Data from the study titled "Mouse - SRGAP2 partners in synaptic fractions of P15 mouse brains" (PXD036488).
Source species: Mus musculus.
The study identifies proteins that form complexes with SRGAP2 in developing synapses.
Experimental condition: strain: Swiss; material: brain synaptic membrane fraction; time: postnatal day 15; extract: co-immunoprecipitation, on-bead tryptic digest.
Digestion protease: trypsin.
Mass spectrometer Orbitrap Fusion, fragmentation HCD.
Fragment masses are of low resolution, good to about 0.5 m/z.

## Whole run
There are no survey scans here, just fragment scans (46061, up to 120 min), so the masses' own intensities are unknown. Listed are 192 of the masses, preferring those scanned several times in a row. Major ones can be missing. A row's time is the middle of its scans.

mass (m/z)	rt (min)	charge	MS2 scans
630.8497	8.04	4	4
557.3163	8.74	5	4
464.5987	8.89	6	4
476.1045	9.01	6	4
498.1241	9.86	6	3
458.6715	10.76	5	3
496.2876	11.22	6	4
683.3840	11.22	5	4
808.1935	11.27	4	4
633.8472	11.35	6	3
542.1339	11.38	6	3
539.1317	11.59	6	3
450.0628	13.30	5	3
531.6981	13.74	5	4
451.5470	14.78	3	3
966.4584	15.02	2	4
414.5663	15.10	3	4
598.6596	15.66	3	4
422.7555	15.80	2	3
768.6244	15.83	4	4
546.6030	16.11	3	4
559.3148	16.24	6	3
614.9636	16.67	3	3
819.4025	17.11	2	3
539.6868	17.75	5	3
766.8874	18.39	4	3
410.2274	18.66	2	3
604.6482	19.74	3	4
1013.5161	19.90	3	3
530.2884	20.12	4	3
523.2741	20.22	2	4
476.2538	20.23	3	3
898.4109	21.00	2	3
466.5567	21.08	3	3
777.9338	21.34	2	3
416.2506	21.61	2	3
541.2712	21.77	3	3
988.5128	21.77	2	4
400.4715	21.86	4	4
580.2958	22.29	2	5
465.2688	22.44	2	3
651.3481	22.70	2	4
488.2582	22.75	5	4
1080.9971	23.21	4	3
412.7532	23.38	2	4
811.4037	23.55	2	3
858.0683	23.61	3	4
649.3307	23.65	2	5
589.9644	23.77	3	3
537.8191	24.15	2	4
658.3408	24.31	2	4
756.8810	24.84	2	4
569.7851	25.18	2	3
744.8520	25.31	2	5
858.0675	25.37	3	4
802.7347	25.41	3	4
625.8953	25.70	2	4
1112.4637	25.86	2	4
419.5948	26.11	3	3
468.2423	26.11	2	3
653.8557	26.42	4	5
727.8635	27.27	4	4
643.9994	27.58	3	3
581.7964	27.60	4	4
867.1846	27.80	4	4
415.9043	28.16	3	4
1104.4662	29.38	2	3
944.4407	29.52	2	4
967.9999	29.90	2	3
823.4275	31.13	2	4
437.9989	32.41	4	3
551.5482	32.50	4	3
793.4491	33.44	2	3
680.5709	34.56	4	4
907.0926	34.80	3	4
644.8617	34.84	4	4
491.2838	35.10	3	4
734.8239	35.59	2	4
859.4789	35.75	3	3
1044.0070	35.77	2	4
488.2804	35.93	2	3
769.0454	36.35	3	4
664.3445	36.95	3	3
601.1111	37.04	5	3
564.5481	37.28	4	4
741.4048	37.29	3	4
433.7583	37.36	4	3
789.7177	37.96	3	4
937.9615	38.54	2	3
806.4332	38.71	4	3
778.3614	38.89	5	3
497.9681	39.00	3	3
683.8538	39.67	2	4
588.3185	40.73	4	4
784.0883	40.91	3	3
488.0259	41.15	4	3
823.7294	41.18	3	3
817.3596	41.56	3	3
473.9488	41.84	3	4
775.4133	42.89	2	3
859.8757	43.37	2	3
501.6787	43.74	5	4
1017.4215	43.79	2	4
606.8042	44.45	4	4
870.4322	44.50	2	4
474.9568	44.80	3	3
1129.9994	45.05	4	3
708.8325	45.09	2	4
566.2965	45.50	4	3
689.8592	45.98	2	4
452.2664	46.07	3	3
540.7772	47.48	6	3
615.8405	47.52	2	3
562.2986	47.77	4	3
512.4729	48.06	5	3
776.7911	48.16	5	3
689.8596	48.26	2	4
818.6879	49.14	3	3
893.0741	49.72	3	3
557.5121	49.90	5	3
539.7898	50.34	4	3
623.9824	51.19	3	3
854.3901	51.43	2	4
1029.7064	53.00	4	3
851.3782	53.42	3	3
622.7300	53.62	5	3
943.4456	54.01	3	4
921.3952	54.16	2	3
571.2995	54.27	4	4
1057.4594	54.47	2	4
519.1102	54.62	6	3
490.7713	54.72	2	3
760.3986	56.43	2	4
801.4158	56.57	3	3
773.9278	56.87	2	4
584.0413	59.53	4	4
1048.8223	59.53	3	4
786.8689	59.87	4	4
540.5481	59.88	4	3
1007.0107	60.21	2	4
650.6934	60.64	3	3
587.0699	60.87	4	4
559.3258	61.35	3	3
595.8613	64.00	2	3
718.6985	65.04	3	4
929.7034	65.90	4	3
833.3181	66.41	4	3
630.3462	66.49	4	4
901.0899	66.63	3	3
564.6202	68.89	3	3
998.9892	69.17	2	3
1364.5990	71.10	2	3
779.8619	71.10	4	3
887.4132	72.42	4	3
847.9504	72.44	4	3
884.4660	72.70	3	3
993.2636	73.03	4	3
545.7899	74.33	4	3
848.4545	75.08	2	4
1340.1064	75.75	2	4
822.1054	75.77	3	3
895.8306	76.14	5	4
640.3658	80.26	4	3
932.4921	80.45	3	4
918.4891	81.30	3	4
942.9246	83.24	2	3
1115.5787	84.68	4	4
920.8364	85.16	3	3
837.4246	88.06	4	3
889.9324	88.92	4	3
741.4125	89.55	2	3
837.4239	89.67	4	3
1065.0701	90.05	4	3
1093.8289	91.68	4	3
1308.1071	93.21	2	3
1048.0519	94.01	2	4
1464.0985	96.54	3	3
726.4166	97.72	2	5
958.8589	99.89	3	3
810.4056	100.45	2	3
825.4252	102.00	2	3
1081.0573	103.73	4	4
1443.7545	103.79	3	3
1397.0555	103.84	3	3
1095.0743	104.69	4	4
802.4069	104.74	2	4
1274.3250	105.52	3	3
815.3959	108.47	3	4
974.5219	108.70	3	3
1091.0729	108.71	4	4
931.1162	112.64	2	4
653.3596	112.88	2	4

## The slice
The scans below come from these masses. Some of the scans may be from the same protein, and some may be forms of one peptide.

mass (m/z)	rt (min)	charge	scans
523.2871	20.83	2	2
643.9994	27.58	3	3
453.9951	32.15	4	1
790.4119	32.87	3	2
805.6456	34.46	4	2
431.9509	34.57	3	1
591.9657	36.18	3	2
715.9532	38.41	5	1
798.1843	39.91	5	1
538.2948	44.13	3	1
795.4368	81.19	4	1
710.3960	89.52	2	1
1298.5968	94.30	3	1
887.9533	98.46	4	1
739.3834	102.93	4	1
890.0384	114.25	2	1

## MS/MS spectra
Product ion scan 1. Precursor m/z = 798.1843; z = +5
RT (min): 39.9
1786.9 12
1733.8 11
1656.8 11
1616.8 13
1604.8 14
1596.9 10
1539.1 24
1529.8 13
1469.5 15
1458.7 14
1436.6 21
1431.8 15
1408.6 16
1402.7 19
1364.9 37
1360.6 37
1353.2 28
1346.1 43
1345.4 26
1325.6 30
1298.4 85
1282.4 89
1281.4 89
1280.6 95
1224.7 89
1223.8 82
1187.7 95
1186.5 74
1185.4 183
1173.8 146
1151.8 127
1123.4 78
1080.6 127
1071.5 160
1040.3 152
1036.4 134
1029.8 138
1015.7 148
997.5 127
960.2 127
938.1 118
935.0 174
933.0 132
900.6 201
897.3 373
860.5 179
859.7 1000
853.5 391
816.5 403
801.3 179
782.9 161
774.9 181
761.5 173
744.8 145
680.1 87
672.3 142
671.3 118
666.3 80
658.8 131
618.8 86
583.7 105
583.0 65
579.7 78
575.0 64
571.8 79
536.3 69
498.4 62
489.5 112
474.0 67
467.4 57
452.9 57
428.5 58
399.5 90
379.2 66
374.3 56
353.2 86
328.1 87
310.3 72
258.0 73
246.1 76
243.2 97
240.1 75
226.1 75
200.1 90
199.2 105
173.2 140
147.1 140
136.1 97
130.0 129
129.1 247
First choice: LGAGEEDEVNGNLLETDAEGHSEATKGNLNQQYEKVK (confidence 99%)
From: Dystonin (Dst, Q91ZU6)
Fragment assignments: 147.1: y1 | 246.1: y2 | 374.3: y3 | 666.3: y5 | 1036.4: y8 | 1080.6: y19++ | 1173.8: y21++ | 782.9: y21+++ | 816.5: y22+++ | 859.7: y23+++ | 1345.4: y24++ | 897.3: y24+++ | 935.0: y25+++ | 672.3: b7 | 801.3: b8 | 900.6: b9 | 1071.5: b11 | 536.3: b11++ | 1185.4: b12 | 1298.4: b13 | 129.1: y1-H2O | 853.5: y23-H2O+++ | 997.5: b10-NH3 | 1280.6: b13-H2O | 136.1: Imm-Y | 1186.5: b12 isotope | 1281.4: b13-H2O isotope

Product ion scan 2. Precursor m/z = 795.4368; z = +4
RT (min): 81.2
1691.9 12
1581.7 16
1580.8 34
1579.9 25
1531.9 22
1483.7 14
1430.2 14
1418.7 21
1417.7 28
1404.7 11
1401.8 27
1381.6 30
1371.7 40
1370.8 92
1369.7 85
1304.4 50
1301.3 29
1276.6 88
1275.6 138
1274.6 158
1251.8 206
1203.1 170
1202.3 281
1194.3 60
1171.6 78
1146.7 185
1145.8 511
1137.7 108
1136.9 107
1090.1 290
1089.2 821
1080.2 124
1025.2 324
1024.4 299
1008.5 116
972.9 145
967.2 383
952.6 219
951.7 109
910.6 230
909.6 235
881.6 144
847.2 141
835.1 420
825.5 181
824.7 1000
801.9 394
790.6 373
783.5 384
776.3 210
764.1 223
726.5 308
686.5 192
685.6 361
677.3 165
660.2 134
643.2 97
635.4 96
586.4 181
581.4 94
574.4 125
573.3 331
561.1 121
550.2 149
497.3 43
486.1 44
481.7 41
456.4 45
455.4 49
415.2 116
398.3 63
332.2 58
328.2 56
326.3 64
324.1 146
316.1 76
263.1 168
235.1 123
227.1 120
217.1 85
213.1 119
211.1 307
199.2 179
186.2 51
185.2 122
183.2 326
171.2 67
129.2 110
First choice: FDSNNVVLIEDNGNPVGTRIKIPIPTSLR (confidence 99%)
From: Large ribosomal subunit protein uL14m (Mrpl14, Q9D1I6)
Fragment assignments: 573.3: y5 | 783.5: y7 | 1137.7: y10 | 824.7: y15++ | 881.6: y16++ | 967.2: y18++ | 1089.2: y20++ | 1145.8: y21++ | 1202.3: y22++ | 801.9: y22+++ | 1251.8: y23++ | 835.1: y23+++ | 1301.3: y24++ | 972.9: y27+++ | 263.1: b2 | 677.3: b6 | 1417.7: b13 | 1531.9: b14 | 1080.2: y20-H2O++ | 332.2: b3-H2O | 561.1: b5-NH3 | 660.2: b6-NH3 | 235.1: a2 | 550.2: y15+++ or a5 | 726.5: y20+++ or y13++ | 776.3: b7 or y14++ | 1024.4: y19++ or y9 | 574.4: y5 isotope | 1418.7: b13 isotope

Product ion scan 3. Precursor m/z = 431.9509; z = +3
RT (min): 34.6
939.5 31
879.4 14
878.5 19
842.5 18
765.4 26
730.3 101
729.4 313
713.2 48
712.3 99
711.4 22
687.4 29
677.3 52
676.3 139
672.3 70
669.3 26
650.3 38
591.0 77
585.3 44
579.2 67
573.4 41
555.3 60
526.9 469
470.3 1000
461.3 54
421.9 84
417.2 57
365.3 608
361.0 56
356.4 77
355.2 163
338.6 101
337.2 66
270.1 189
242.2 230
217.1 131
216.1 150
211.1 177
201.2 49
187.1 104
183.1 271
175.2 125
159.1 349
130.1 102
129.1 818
First choice: IKIPIPTSLRR (confidence 99%)
From: Large ribosomal subunit protein uL14m (Mrpl14, Q9D1I6)
Fragment assignments: 175.2: y1 | 729.4: y6 | 365.3: y6++ | 842.5: y7 | 421.9: y7++ | 939.5: y8 | 470.3: y8++ | 526.9: y9++ | 591.0: y10++ | 242.2: b2 | 355.2: b3 | 711.4: y6-H2O | 712.3: y6-NH3 | 461.3: y8-H2O++ | 337.2: b3-H2O | 713.2: y6-NH3 isotope | 730.3: y6 isotope

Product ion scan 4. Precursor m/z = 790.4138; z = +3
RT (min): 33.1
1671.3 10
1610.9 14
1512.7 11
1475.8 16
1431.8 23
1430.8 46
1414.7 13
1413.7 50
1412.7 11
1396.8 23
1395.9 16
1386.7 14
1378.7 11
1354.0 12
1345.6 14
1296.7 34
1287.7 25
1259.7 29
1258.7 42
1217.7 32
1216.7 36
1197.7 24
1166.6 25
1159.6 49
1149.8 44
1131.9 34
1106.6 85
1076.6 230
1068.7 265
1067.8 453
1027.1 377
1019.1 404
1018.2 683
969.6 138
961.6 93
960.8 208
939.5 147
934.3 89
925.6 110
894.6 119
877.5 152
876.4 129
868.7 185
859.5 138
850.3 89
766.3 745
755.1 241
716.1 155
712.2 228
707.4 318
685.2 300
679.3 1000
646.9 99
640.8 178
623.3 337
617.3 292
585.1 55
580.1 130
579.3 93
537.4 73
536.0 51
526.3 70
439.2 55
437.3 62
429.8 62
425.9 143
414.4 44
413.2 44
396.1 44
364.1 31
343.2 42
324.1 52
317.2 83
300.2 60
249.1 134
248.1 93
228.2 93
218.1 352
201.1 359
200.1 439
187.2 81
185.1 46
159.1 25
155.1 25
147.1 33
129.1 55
First choice: QHFESKHPKTPLPPELADVQA (confidence 99%)
From: Zinc finger protein 706 (Znf706, Q9D115)
Fragment assignments: 218.1: y2 | 317.2: y3 | 939.5: y9 | 1149.8: y11 | 1378.7: y13 | 1475.8: y14 | 413.2: b3 | 894.6: b7 | 1430.8: b12 | 716.1: b12++ | 934.3: b16++ | 623.3: b16+++ | 969.6: b17++ | 646.9: b17+++ | 1027.1: b18++ | 685.2: b18+++ | 1076.6: b19++ | 200.1: y2-H2O | 300.2: y3-NH3 | 248.1: b2-H2O | 249.1: b2-NH3 | 396.1: b3-NH3 | 876.4: b7-H2O | 1413.7: b12-NH3 | 868.7: b15-H2O++ | 960.8: b17-H2O++ | 1018.2: b18-H2O++ | 1067.8: b19-H2O++ | 877.5: b15++ or b7-NH3 | 1414.7: b12-NH3 isotope | 1431.8: b12 isotope

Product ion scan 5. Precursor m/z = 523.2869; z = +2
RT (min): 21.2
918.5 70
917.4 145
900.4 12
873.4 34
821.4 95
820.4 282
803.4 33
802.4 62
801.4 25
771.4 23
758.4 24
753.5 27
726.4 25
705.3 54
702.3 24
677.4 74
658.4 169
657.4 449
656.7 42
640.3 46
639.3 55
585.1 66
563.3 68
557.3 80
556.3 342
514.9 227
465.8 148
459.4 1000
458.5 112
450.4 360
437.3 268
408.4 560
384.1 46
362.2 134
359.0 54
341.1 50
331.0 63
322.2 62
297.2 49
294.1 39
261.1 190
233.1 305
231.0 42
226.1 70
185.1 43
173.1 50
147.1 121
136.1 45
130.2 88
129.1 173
First choice: GAPYTPQALK (confidence 99%)
From: Pleckstrin homology domain-containing family O member 1 (Plekho1, Q9JIY0)
Fragment assignments: 147.1: y1 | 556.3: y5 | 657.4: y6 | 820.4: y7 | 917.4: y8 | 226.1: b3 | 639.3: y6-H2O | 802.4: y7-H2O | 900.4: y8-NH3 | 450.4: y8-H2O++ | 758.4: a8 | 129.1: b2 or y1-H2O | 459.4: y4 or y8++ | 136.1: Imm-Y | 557.3: y5 isotope | 658.4: y6 isotope | 821.4: y7 isotope | 918.5: y8 isotope

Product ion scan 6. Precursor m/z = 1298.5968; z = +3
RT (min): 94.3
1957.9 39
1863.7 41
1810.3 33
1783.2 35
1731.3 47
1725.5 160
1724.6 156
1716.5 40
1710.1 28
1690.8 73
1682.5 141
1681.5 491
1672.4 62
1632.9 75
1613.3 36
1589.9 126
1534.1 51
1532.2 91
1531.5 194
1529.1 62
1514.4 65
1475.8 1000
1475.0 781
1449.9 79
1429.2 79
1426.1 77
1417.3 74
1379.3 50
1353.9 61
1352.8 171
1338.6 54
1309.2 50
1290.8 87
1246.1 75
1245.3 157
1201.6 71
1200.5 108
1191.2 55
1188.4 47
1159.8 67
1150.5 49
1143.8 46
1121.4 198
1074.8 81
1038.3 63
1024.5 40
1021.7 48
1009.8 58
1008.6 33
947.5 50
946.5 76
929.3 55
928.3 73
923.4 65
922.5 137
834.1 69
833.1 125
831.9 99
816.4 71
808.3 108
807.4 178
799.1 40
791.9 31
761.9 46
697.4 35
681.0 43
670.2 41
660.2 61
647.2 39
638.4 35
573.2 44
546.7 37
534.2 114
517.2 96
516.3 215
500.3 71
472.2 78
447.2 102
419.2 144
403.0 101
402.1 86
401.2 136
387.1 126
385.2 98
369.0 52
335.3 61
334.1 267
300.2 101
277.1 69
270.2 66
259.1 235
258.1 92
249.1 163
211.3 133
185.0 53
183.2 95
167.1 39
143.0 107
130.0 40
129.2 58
First choice: EFGISPSDIPFSQGGGSRPDLSPSYDYDDFSPSITR (confidence 99%)
From: Isoform 1 of Kinesin-like protein KIF2A (Kif2a, P28740-1)
Fragment assignments: 573.2: y5 | 660.2: y6 | 807.4: y7 | 922.5: y8 | 1200.5: y10 | 831.9: y14++ | 1159.8: y20++ | 1245.3: y23++ | 1309.2: y24++ | 1352.8: y25++ | 1426.1: y26++ | 1475.0: y27++ | 1531.5: y28++ | 1724.6: y32++ | 277.1: b2 | 334.1: b3 | 447.2: b4 | 534.2: b5 | 946.5: b9 | 1429.2: b27++ | 258.1: y2-H2O | 516.3: b5-H2O | 1338.6: b26-H2O++ | 249.1: a2 | 419.2: a4 | 259.1: b2-H2O or y2-NH3 | 517.2: b5-H2O isotope | 808.3: y7 isotope | 923.4: y8 isotope | 947.5: b9 isotope | 1201.6: y10 isotope

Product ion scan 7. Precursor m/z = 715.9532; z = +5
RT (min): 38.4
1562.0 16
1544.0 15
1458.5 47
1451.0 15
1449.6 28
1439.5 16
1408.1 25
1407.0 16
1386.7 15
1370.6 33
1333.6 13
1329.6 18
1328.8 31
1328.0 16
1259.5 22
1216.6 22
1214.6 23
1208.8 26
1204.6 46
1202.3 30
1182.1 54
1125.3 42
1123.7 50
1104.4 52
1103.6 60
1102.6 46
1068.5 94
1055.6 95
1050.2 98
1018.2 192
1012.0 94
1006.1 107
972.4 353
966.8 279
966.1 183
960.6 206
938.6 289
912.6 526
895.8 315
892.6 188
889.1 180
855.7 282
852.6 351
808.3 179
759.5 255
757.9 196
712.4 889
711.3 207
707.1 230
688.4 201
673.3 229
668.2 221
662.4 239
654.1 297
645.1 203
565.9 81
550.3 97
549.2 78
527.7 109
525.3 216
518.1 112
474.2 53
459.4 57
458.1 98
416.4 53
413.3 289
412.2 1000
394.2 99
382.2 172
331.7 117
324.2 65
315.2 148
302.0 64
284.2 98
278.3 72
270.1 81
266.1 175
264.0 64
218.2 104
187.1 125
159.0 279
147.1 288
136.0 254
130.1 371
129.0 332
First choice: (ac)-SARTPLPTVNERDTENHTSVDGYTETHIPPAK (confidence 98%)
From: Serine/threonine-protein kinase MARK1 (Mark1, Q8VHJ5)
Fragment assignments: 147.1: y1 | 218.2: y2 | 315.2: y3 | 412.2: y4 | 525.3: y5 | 662.4: y6 | 331.7: y6++ | 382.2: y7++ | 892.6: y8 | 1328.8: y12 | 757.9: y14++ | 808.3: y15++ | 130.1: b1 | 458.1: b4 | 278.3: b5++ | 912.6: b16++ | 1182.1: b21++ | 895.8: b24+++ | 938.6: b25+++ | 1018.2: b27+++ | 1055.6: b28+++ | 129.0: y1-H2O | 394.2: y4-H2O | 972.4: b26+++ or b17-H2O++ | 712.4: precursor-H2O^5 | 136.0: Imm-Y | 413.3: y4 isotope | 1329.6: y12 isotope

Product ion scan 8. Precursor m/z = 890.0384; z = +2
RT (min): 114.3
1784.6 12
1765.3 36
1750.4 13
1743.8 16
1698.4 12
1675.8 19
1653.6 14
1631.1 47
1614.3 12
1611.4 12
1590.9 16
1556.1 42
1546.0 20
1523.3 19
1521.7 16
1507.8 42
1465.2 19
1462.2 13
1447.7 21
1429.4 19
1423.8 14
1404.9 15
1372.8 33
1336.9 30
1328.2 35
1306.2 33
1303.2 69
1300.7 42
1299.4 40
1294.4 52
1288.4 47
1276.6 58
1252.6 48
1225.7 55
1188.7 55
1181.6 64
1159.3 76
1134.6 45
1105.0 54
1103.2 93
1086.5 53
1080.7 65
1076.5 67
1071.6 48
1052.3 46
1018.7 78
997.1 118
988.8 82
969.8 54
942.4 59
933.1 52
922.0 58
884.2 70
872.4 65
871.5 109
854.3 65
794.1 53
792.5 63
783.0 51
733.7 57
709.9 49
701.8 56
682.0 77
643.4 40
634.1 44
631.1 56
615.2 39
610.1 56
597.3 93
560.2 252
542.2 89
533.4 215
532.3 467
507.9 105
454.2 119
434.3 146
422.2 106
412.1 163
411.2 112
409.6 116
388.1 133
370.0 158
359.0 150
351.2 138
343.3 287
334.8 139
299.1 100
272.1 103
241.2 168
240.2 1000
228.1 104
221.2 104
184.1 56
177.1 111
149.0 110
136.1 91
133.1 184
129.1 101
First choice: not identified

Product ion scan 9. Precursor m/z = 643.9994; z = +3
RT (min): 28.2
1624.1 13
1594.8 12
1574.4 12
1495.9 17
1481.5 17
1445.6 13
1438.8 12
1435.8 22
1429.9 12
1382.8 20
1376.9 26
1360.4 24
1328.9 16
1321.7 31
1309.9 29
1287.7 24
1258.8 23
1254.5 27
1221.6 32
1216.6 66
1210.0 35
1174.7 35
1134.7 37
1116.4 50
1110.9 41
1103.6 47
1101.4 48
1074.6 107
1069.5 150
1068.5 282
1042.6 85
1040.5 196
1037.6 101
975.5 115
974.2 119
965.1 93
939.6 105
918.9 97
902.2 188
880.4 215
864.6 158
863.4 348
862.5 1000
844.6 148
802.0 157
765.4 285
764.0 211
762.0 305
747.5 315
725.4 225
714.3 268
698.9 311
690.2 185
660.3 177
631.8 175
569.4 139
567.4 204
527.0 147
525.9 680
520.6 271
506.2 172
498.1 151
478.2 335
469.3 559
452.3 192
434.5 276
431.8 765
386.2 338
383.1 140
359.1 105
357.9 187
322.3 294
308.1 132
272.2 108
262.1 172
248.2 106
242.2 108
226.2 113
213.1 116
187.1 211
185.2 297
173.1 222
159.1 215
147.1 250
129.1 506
First choice: RFSDHAGPSIPPAVSYTK (confidence 99%)
From: Serine/threonine-protein kinase MARK1 (Mark1, Q8VHJ5)
Fragment assignments: 147.1: y1 | 248.2: y2 | 498.1: y4 | 765.4: y7 | 862.5: y8 | 431.8: y8++ | 975.5: y9 | 1216.6: y12 | 1287.7: y13 | 506.2: b4 | 322.3: b5++ | 714.3: b6 | 357.9: b6++ | 386.2: b7++ | 478.2: b9++ | 1068.5: b10 | 631.8: b12++ | 469.3: b9-H2O++ | 525.9: b10-H2O++ | 129.1: a1 or y1-H2O | 863.4: y8 isotope | 1069.5: b10 isotope

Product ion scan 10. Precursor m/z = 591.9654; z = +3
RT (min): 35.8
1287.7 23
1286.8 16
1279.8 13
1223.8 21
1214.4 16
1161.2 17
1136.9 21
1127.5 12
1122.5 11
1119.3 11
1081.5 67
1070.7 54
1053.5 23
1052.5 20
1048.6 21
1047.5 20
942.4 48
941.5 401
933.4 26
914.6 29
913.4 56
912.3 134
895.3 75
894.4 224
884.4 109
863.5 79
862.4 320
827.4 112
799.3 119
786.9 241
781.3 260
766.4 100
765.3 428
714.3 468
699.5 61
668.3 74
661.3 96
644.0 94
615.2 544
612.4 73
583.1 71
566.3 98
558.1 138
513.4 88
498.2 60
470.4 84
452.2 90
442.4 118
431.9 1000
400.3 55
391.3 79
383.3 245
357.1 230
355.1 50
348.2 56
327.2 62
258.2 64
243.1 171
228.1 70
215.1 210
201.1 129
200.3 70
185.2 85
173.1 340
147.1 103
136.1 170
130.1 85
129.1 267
Compared with scan 9, the neutral mass is about 156.10 Da lighter. Recurring here: scan 9's y1, y4, y7, y8, y8++ and y13. Moved by the same mass, divided by the ion's charge: scan 9's b6 to 558.1 (b5 here), b9++ to 400.3 (b8++ here), b10 to 912.3 (b9 here).
First choice: FSDHAGPSIPPAVSYTK (confidence 99%)
From: Serine/threonine-protein kinase MARK1 (Mark1, Q8VHJ5)
Fragment assignments: 147.1: y1 | 498.2: y4 | 668.3: y6 | 765.3: y7 | 383.3: y7++ | 862.4: y8 | 431.9: y8++ | 1287.7: y13 | 558.1: b5 | 615.2: b6 | 357.1: b7++ | 799.3: b8 | 400.3: b8++ | 912.3: b9 | 129.1: y1-H2O | 781.3: b8-H2O | 391.3: b8-H2O++ | 894.4: b9-H2O | 884.4: a9 | 136.1: Imm-Y | 766.4: y7 isotope | 863.5: y8 isotope | 895.3: b9-H2O isotope | 913.4: b9 isotope

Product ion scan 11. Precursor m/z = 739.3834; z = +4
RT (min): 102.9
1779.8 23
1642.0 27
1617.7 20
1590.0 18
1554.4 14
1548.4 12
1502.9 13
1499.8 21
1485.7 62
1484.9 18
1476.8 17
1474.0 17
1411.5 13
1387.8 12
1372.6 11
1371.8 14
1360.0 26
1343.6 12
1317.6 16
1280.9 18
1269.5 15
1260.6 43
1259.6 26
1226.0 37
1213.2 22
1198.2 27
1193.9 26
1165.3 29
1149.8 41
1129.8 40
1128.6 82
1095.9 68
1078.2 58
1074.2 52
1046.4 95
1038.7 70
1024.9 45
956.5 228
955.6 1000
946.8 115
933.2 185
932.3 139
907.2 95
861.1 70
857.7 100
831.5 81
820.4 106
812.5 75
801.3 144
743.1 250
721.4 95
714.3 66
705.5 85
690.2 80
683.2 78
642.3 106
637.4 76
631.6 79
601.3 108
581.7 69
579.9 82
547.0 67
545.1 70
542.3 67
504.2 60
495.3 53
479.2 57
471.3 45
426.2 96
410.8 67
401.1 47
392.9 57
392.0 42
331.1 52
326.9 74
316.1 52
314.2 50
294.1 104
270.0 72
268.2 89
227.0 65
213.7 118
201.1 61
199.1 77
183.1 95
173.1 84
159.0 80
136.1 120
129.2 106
First choice: VEGAFPVTMLPGDGVGPELMHAVKEVFK (confidence 99%)
From: Isocitrate dehydrogenase [NAD] subunit, mitochondrial (Idh3b, Q91VA7)
Fragment assignments: 294.1: y2 | 820.4: y7 | 410.8: y7++ | 479.2: y8++ | 714.3: y12++ | 743.1: y13++ | 907.2: y17++ | 955.6: y18++ | 1226.0: y23++ | 504.2: b5 | 801.3: b8 | 932.3: b9 | 201.1: a2 | 601.3: b6 or y10++

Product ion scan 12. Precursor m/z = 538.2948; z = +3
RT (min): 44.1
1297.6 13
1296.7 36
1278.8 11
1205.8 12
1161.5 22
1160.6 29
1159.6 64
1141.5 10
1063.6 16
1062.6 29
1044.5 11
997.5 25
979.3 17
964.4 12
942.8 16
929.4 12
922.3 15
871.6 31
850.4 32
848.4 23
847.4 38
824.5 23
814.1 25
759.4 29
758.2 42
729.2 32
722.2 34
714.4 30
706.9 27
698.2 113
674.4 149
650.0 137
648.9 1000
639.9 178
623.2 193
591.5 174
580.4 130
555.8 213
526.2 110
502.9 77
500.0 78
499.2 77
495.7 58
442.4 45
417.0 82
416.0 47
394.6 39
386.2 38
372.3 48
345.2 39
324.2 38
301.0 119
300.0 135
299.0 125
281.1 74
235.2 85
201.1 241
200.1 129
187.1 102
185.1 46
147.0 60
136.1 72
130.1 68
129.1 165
Relative to scan 4, the neutral mass is about 756.36 Da lighter. Shifted by that mass, divided by the ion's charge: that scan's b12 to 674.4 (b6 here), b16++ to 555.8 (b10++ here), b17++ to 591.5 (b11++ here), b18++ to 648.9 (b12++ here), b19++ to 698.2 (b13++ here).
First choice: HPKTPLPPELADVQA (confidence 99%)
From: Zinc finger protein 706 (Znf706, Q9D115)
Fragment assignments: 235.2: b2 | 281.1: b5++ | 674.4: b6 | 386.2: b7++ | 997.5: b9 | 499.2: b9++ | 555.8: b10++ | 591.5: b11++ | 1296.7: b12 | 648.9: b12++ | 698.2: b13++ | 200.1: y2-H2O | 201.1: y2-NH3 | 345.2: b3-H2O | 850.4: b8-H2O | 639.9: b12-H2O++ | 1297.6: b12 isotope

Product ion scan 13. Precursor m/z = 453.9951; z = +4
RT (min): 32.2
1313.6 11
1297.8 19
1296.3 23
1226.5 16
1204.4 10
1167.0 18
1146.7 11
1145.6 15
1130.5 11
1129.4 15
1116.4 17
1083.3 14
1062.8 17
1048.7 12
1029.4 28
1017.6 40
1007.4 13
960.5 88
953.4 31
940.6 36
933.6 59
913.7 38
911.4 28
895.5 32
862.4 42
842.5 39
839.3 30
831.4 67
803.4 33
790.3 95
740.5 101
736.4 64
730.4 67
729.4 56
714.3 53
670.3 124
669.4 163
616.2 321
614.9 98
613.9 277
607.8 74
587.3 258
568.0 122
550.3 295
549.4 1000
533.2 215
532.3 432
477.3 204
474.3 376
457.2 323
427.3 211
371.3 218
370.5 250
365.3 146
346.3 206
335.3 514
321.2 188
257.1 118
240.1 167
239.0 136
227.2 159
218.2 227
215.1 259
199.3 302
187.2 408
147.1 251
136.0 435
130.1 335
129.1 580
First choice: REVFHALEDELQKAK (confidence 99%)
From: Dystonin (Dst, Q91ZU6)
Fragment assignments: 147.1: y1 | 218.2: y2 | 346.3: y3 | 474.3: y4 | 587.3: y5 | 831.4: y7 | 960.5: y8 | 321.2: y8+++ | 477.3: y12+++ | 532.3: b4 | 669.4: b5 | 335.3: b5++ | 740.5: b6 | 427.3: b7++ | 549.4: b9++ | 613.9: b10++ | 129.1: a1 or y1-H2O

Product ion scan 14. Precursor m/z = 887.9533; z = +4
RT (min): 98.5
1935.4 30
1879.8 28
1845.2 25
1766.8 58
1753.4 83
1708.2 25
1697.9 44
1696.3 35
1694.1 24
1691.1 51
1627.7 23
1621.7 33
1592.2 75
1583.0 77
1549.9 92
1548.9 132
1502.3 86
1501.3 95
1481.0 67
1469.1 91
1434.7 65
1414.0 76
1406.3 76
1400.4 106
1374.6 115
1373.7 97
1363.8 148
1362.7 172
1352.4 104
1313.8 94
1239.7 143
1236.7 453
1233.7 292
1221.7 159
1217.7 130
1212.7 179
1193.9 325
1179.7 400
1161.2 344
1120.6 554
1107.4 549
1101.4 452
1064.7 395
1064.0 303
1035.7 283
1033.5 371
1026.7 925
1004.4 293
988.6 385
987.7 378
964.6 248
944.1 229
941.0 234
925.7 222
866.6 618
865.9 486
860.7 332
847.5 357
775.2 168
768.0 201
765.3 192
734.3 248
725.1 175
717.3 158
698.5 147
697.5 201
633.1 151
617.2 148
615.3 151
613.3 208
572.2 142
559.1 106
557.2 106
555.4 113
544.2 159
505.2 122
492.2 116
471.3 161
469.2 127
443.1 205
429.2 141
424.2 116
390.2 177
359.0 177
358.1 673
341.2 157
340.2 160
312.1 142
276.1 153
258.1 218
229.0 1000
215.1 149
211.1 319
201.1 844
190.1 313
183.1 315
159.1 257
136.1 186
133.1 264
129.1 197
First choice: VEEIDAAILRSQQFEQAADAELSWITETQKK selected as M+1 (confidence 95%)
From: Dystonin (Dst, Q91ZU6)
Fragment assignments: 633.1: y5 | 734.3: y6 | 847.5: y7 | 424.2: y7++ | 1033.5: y8 | 1120.6: y9 | 1233.7: y10 | 617.2: y10++ | 1362.7: y11 | 1548.9: y13 | 775.2: y13++ | 941.0: y24+++ | 988.6: y26+++ | 1026.7: y27+++ | 1064.7: y28+++ | 1107.4: y29+++ | 229.0: b2 | 358.1: b3 | 471.3: b4 | 865.9: b15++ | 129.1: y1-H2O | 258.1: y2-NH3 | 615.3: y5-H2O | 211.1: b2-H2O | 340.2: b3-H2O | 1583.0: b14-H2O | 201.1: a2 | 717.3: y6-NH3 or y12++ | 159.1: Imm-W | 359.0: b3 isotope | 1363.8: y11 isotope | 1549.9: y13 isotope

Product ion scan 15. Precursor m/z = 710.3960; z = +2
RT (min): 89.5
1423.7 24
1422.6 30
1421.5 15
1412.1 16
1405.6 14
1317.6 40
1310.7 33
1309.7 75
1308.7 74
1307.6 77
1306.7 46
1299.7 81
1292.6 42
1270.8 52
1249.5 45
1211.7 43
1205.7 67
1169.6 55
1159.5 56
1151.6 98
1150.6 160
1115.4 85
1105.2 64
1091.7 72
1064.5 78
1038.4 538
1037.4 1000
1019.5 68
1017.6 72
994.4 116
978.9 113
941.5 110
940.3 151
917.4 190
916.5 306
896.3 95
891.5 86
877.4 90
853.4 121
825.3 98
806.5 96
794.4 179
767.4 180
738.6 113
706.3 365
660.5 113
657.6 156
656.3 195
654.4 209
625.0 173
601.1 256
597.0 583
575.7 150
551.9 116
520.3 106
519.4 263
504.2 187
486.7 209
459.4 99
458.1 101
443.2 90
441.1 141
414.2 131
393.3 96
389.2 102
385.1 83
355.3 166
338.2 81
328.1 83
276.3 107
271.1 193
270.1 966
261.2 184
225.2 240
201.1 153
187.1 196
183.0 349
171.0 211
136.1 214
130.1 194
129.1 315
First choice: IGVLPDSLQLLHD (confidence 99%)
From: Arf-GAP with SH3 domain, ANK repeat and PH domain-containing protein 3 (Asap3, Q5U464)
Fragment assignments: 271.1: y2 | 825.3: y7 | 940.3: y8 | 1037.4: y9 | 519.4: y9++ | 1150.6: y10 | 575.7: y10++ | 1249.5: y11 | 1306.7: y12 | 171.0: b2 | 270.1: b3 | 355.3: a4 | 767.4: a8 | 941.5: y8 isotope | 1038.4: y9 isotope | 1151.6: y10 isotope

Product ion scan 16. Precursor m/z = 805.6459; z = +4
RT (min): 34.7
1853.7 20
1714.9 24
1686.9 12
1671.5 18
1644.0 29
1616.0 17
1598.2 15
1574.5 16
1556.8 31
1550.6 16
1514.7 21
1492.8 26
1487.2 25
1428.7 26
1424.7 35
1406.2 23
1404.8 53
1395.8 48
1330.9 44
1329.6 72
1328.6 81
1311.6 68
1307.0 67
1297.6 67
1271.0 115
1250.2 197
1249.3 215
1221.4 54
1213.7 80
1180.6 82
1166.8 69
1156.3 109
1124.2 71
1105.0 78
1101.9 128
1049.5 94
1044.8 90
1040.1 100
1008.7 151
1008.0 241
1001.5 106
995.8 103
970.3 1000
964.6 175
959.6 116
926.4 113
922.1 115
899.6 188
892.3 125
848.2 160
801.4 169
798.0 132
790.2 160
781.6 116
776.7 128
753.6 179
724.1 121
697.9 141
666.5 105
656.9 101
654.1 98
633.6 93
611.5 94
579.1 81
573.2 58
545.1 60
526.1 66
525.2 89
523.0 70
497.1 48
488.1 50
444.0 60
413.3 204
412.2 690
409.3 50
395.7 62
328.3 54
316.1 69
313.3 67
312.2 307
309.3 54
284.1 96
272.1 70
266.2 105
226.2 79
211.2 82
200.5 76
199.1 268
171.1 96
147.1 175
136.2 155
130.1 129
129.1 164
Compared with scan 7, the neutral mass is about 356.18 Da lighter. The peaks in common include that scan's y1, y4, y5, y8 and y12. Shifted by that mass, divided by the ion's charge: scan 7's b24+++ to 776.7 (b21+++ here).
First choice: TPLPTVNERDTENHTSVDGYTETHIPPAK (confidence 99%)
From: Serine/threonine-protein kinase MARK1 (Mark1, Q8VHJ5)
Fragment assignments: 147.1: y1 | 412.2: y4 | 525.2: y5 | 892.3: y8 | 1213.7: y11 | 1328.6: y12 | 1514.7: y14 | 1049.5: y19++ | 790.2: y21+++ | 1249.3: y22++ | 1406.2: y25++ | 970.3: y26+++ | 1008.0: y27+++ | 199.1: b2 | 312.2: b3 | 409.3: b4 | 1008.7: b9 | 776.7: b21+++ | 1404.8: b25++ | 1001.5: b27+++ | 129.1: y1-H2O | 1311.6: y12-NH3 | 1105.0: b20-H2O++ | 1395.8: b25-H2O++ | 1492.8: b27-H2O++ | 171.1: a2 | 284.1: a3 | 579.1: y10++ or y16-H2O+++ | 1040.1: y19-H2O++ or y28+++ | 1156.3: y10 or b21-NH3++ | 801.4: precursor-H2O++++ | 136.2: Imm-Y | 413.3: y4 isotope | 1329.6: y12 isotope

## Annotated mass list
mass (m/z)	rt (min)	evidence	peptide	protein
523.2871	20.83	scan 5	GAPYTPQALK	Plekho1
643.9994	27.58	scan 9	RFSDHAGPSIPPAVSYTK	Mark1
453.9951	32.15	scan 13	REVFHALEDELQKAK	Dst
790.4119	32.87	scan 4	QHFESKHPKTPLPPELADVQA	Znf706
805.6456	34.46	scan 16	TPLPTVNERDTENHTSVDGYTETHIPPAK	Mark1
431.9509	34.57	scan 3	IKIPIPTSLRR	Mrpl14
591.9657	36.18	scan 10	FSDHAGPSIPPAVSYTK	Mark1
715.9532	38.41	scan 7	(ac)-SARTPLPTVNERDTENHTSVDGYTETHIPPAK	Mark1
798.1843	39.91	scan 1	LGAGEEDEVNGNLLETDAEGHSEATKGNLNQQYEKVK	Dst
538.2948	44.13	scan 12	HPKTPLPPELADVQA	Znf706
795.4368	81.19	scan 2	FDSNNVVLIEDNGNPVGTRIKIPIPTSLR	Mrpl14
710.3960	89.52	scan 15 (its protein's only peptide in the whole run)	IGVLPDSLQLLHD	Asap3 (rests on one peptide)
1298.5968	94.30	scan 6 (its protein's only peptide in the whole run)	EFGISPSDIPFSQGGGSRPDLSPSYDYDDFSPSITR	Kif2a (rests on one peptide)
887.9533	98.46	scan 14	VEEIDAAILRSQQFEQAADAELSWITETQKK selected as M+1	Dst
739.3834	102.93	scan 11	VEGAFPVTMLPGDGVGPELMHAVKEVFK	Idh3b
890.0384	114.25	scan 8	unknown	-

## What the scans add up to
- Scans 1, 13 and 14: 3 peptides of Dystonin (Dst, Q91ZU6). These scans cover residues 1225-1239, 3744-3780 and 5642-5672 of its 7393 residues.
- Scans 2 and 3: 2 peptides of Large ribosomal subunit protein uL14m (Mrpl14, Q9D1I6). These scans cover residues 100-129 of its 145 residues.
- Scans 4 and 12: 2 peptides of Zinc finger protein 706 (Znf706, Q9D115). These scans cover residues 56-76 of its 76 residues.
- Scans 7, 9, 10 and 16: 4 peptides of Serine/threonine-protein kinase MARK1 (Mark1, Q8VHJ5). These scans cover residues 2-33 and 421-438 of its 795 residues.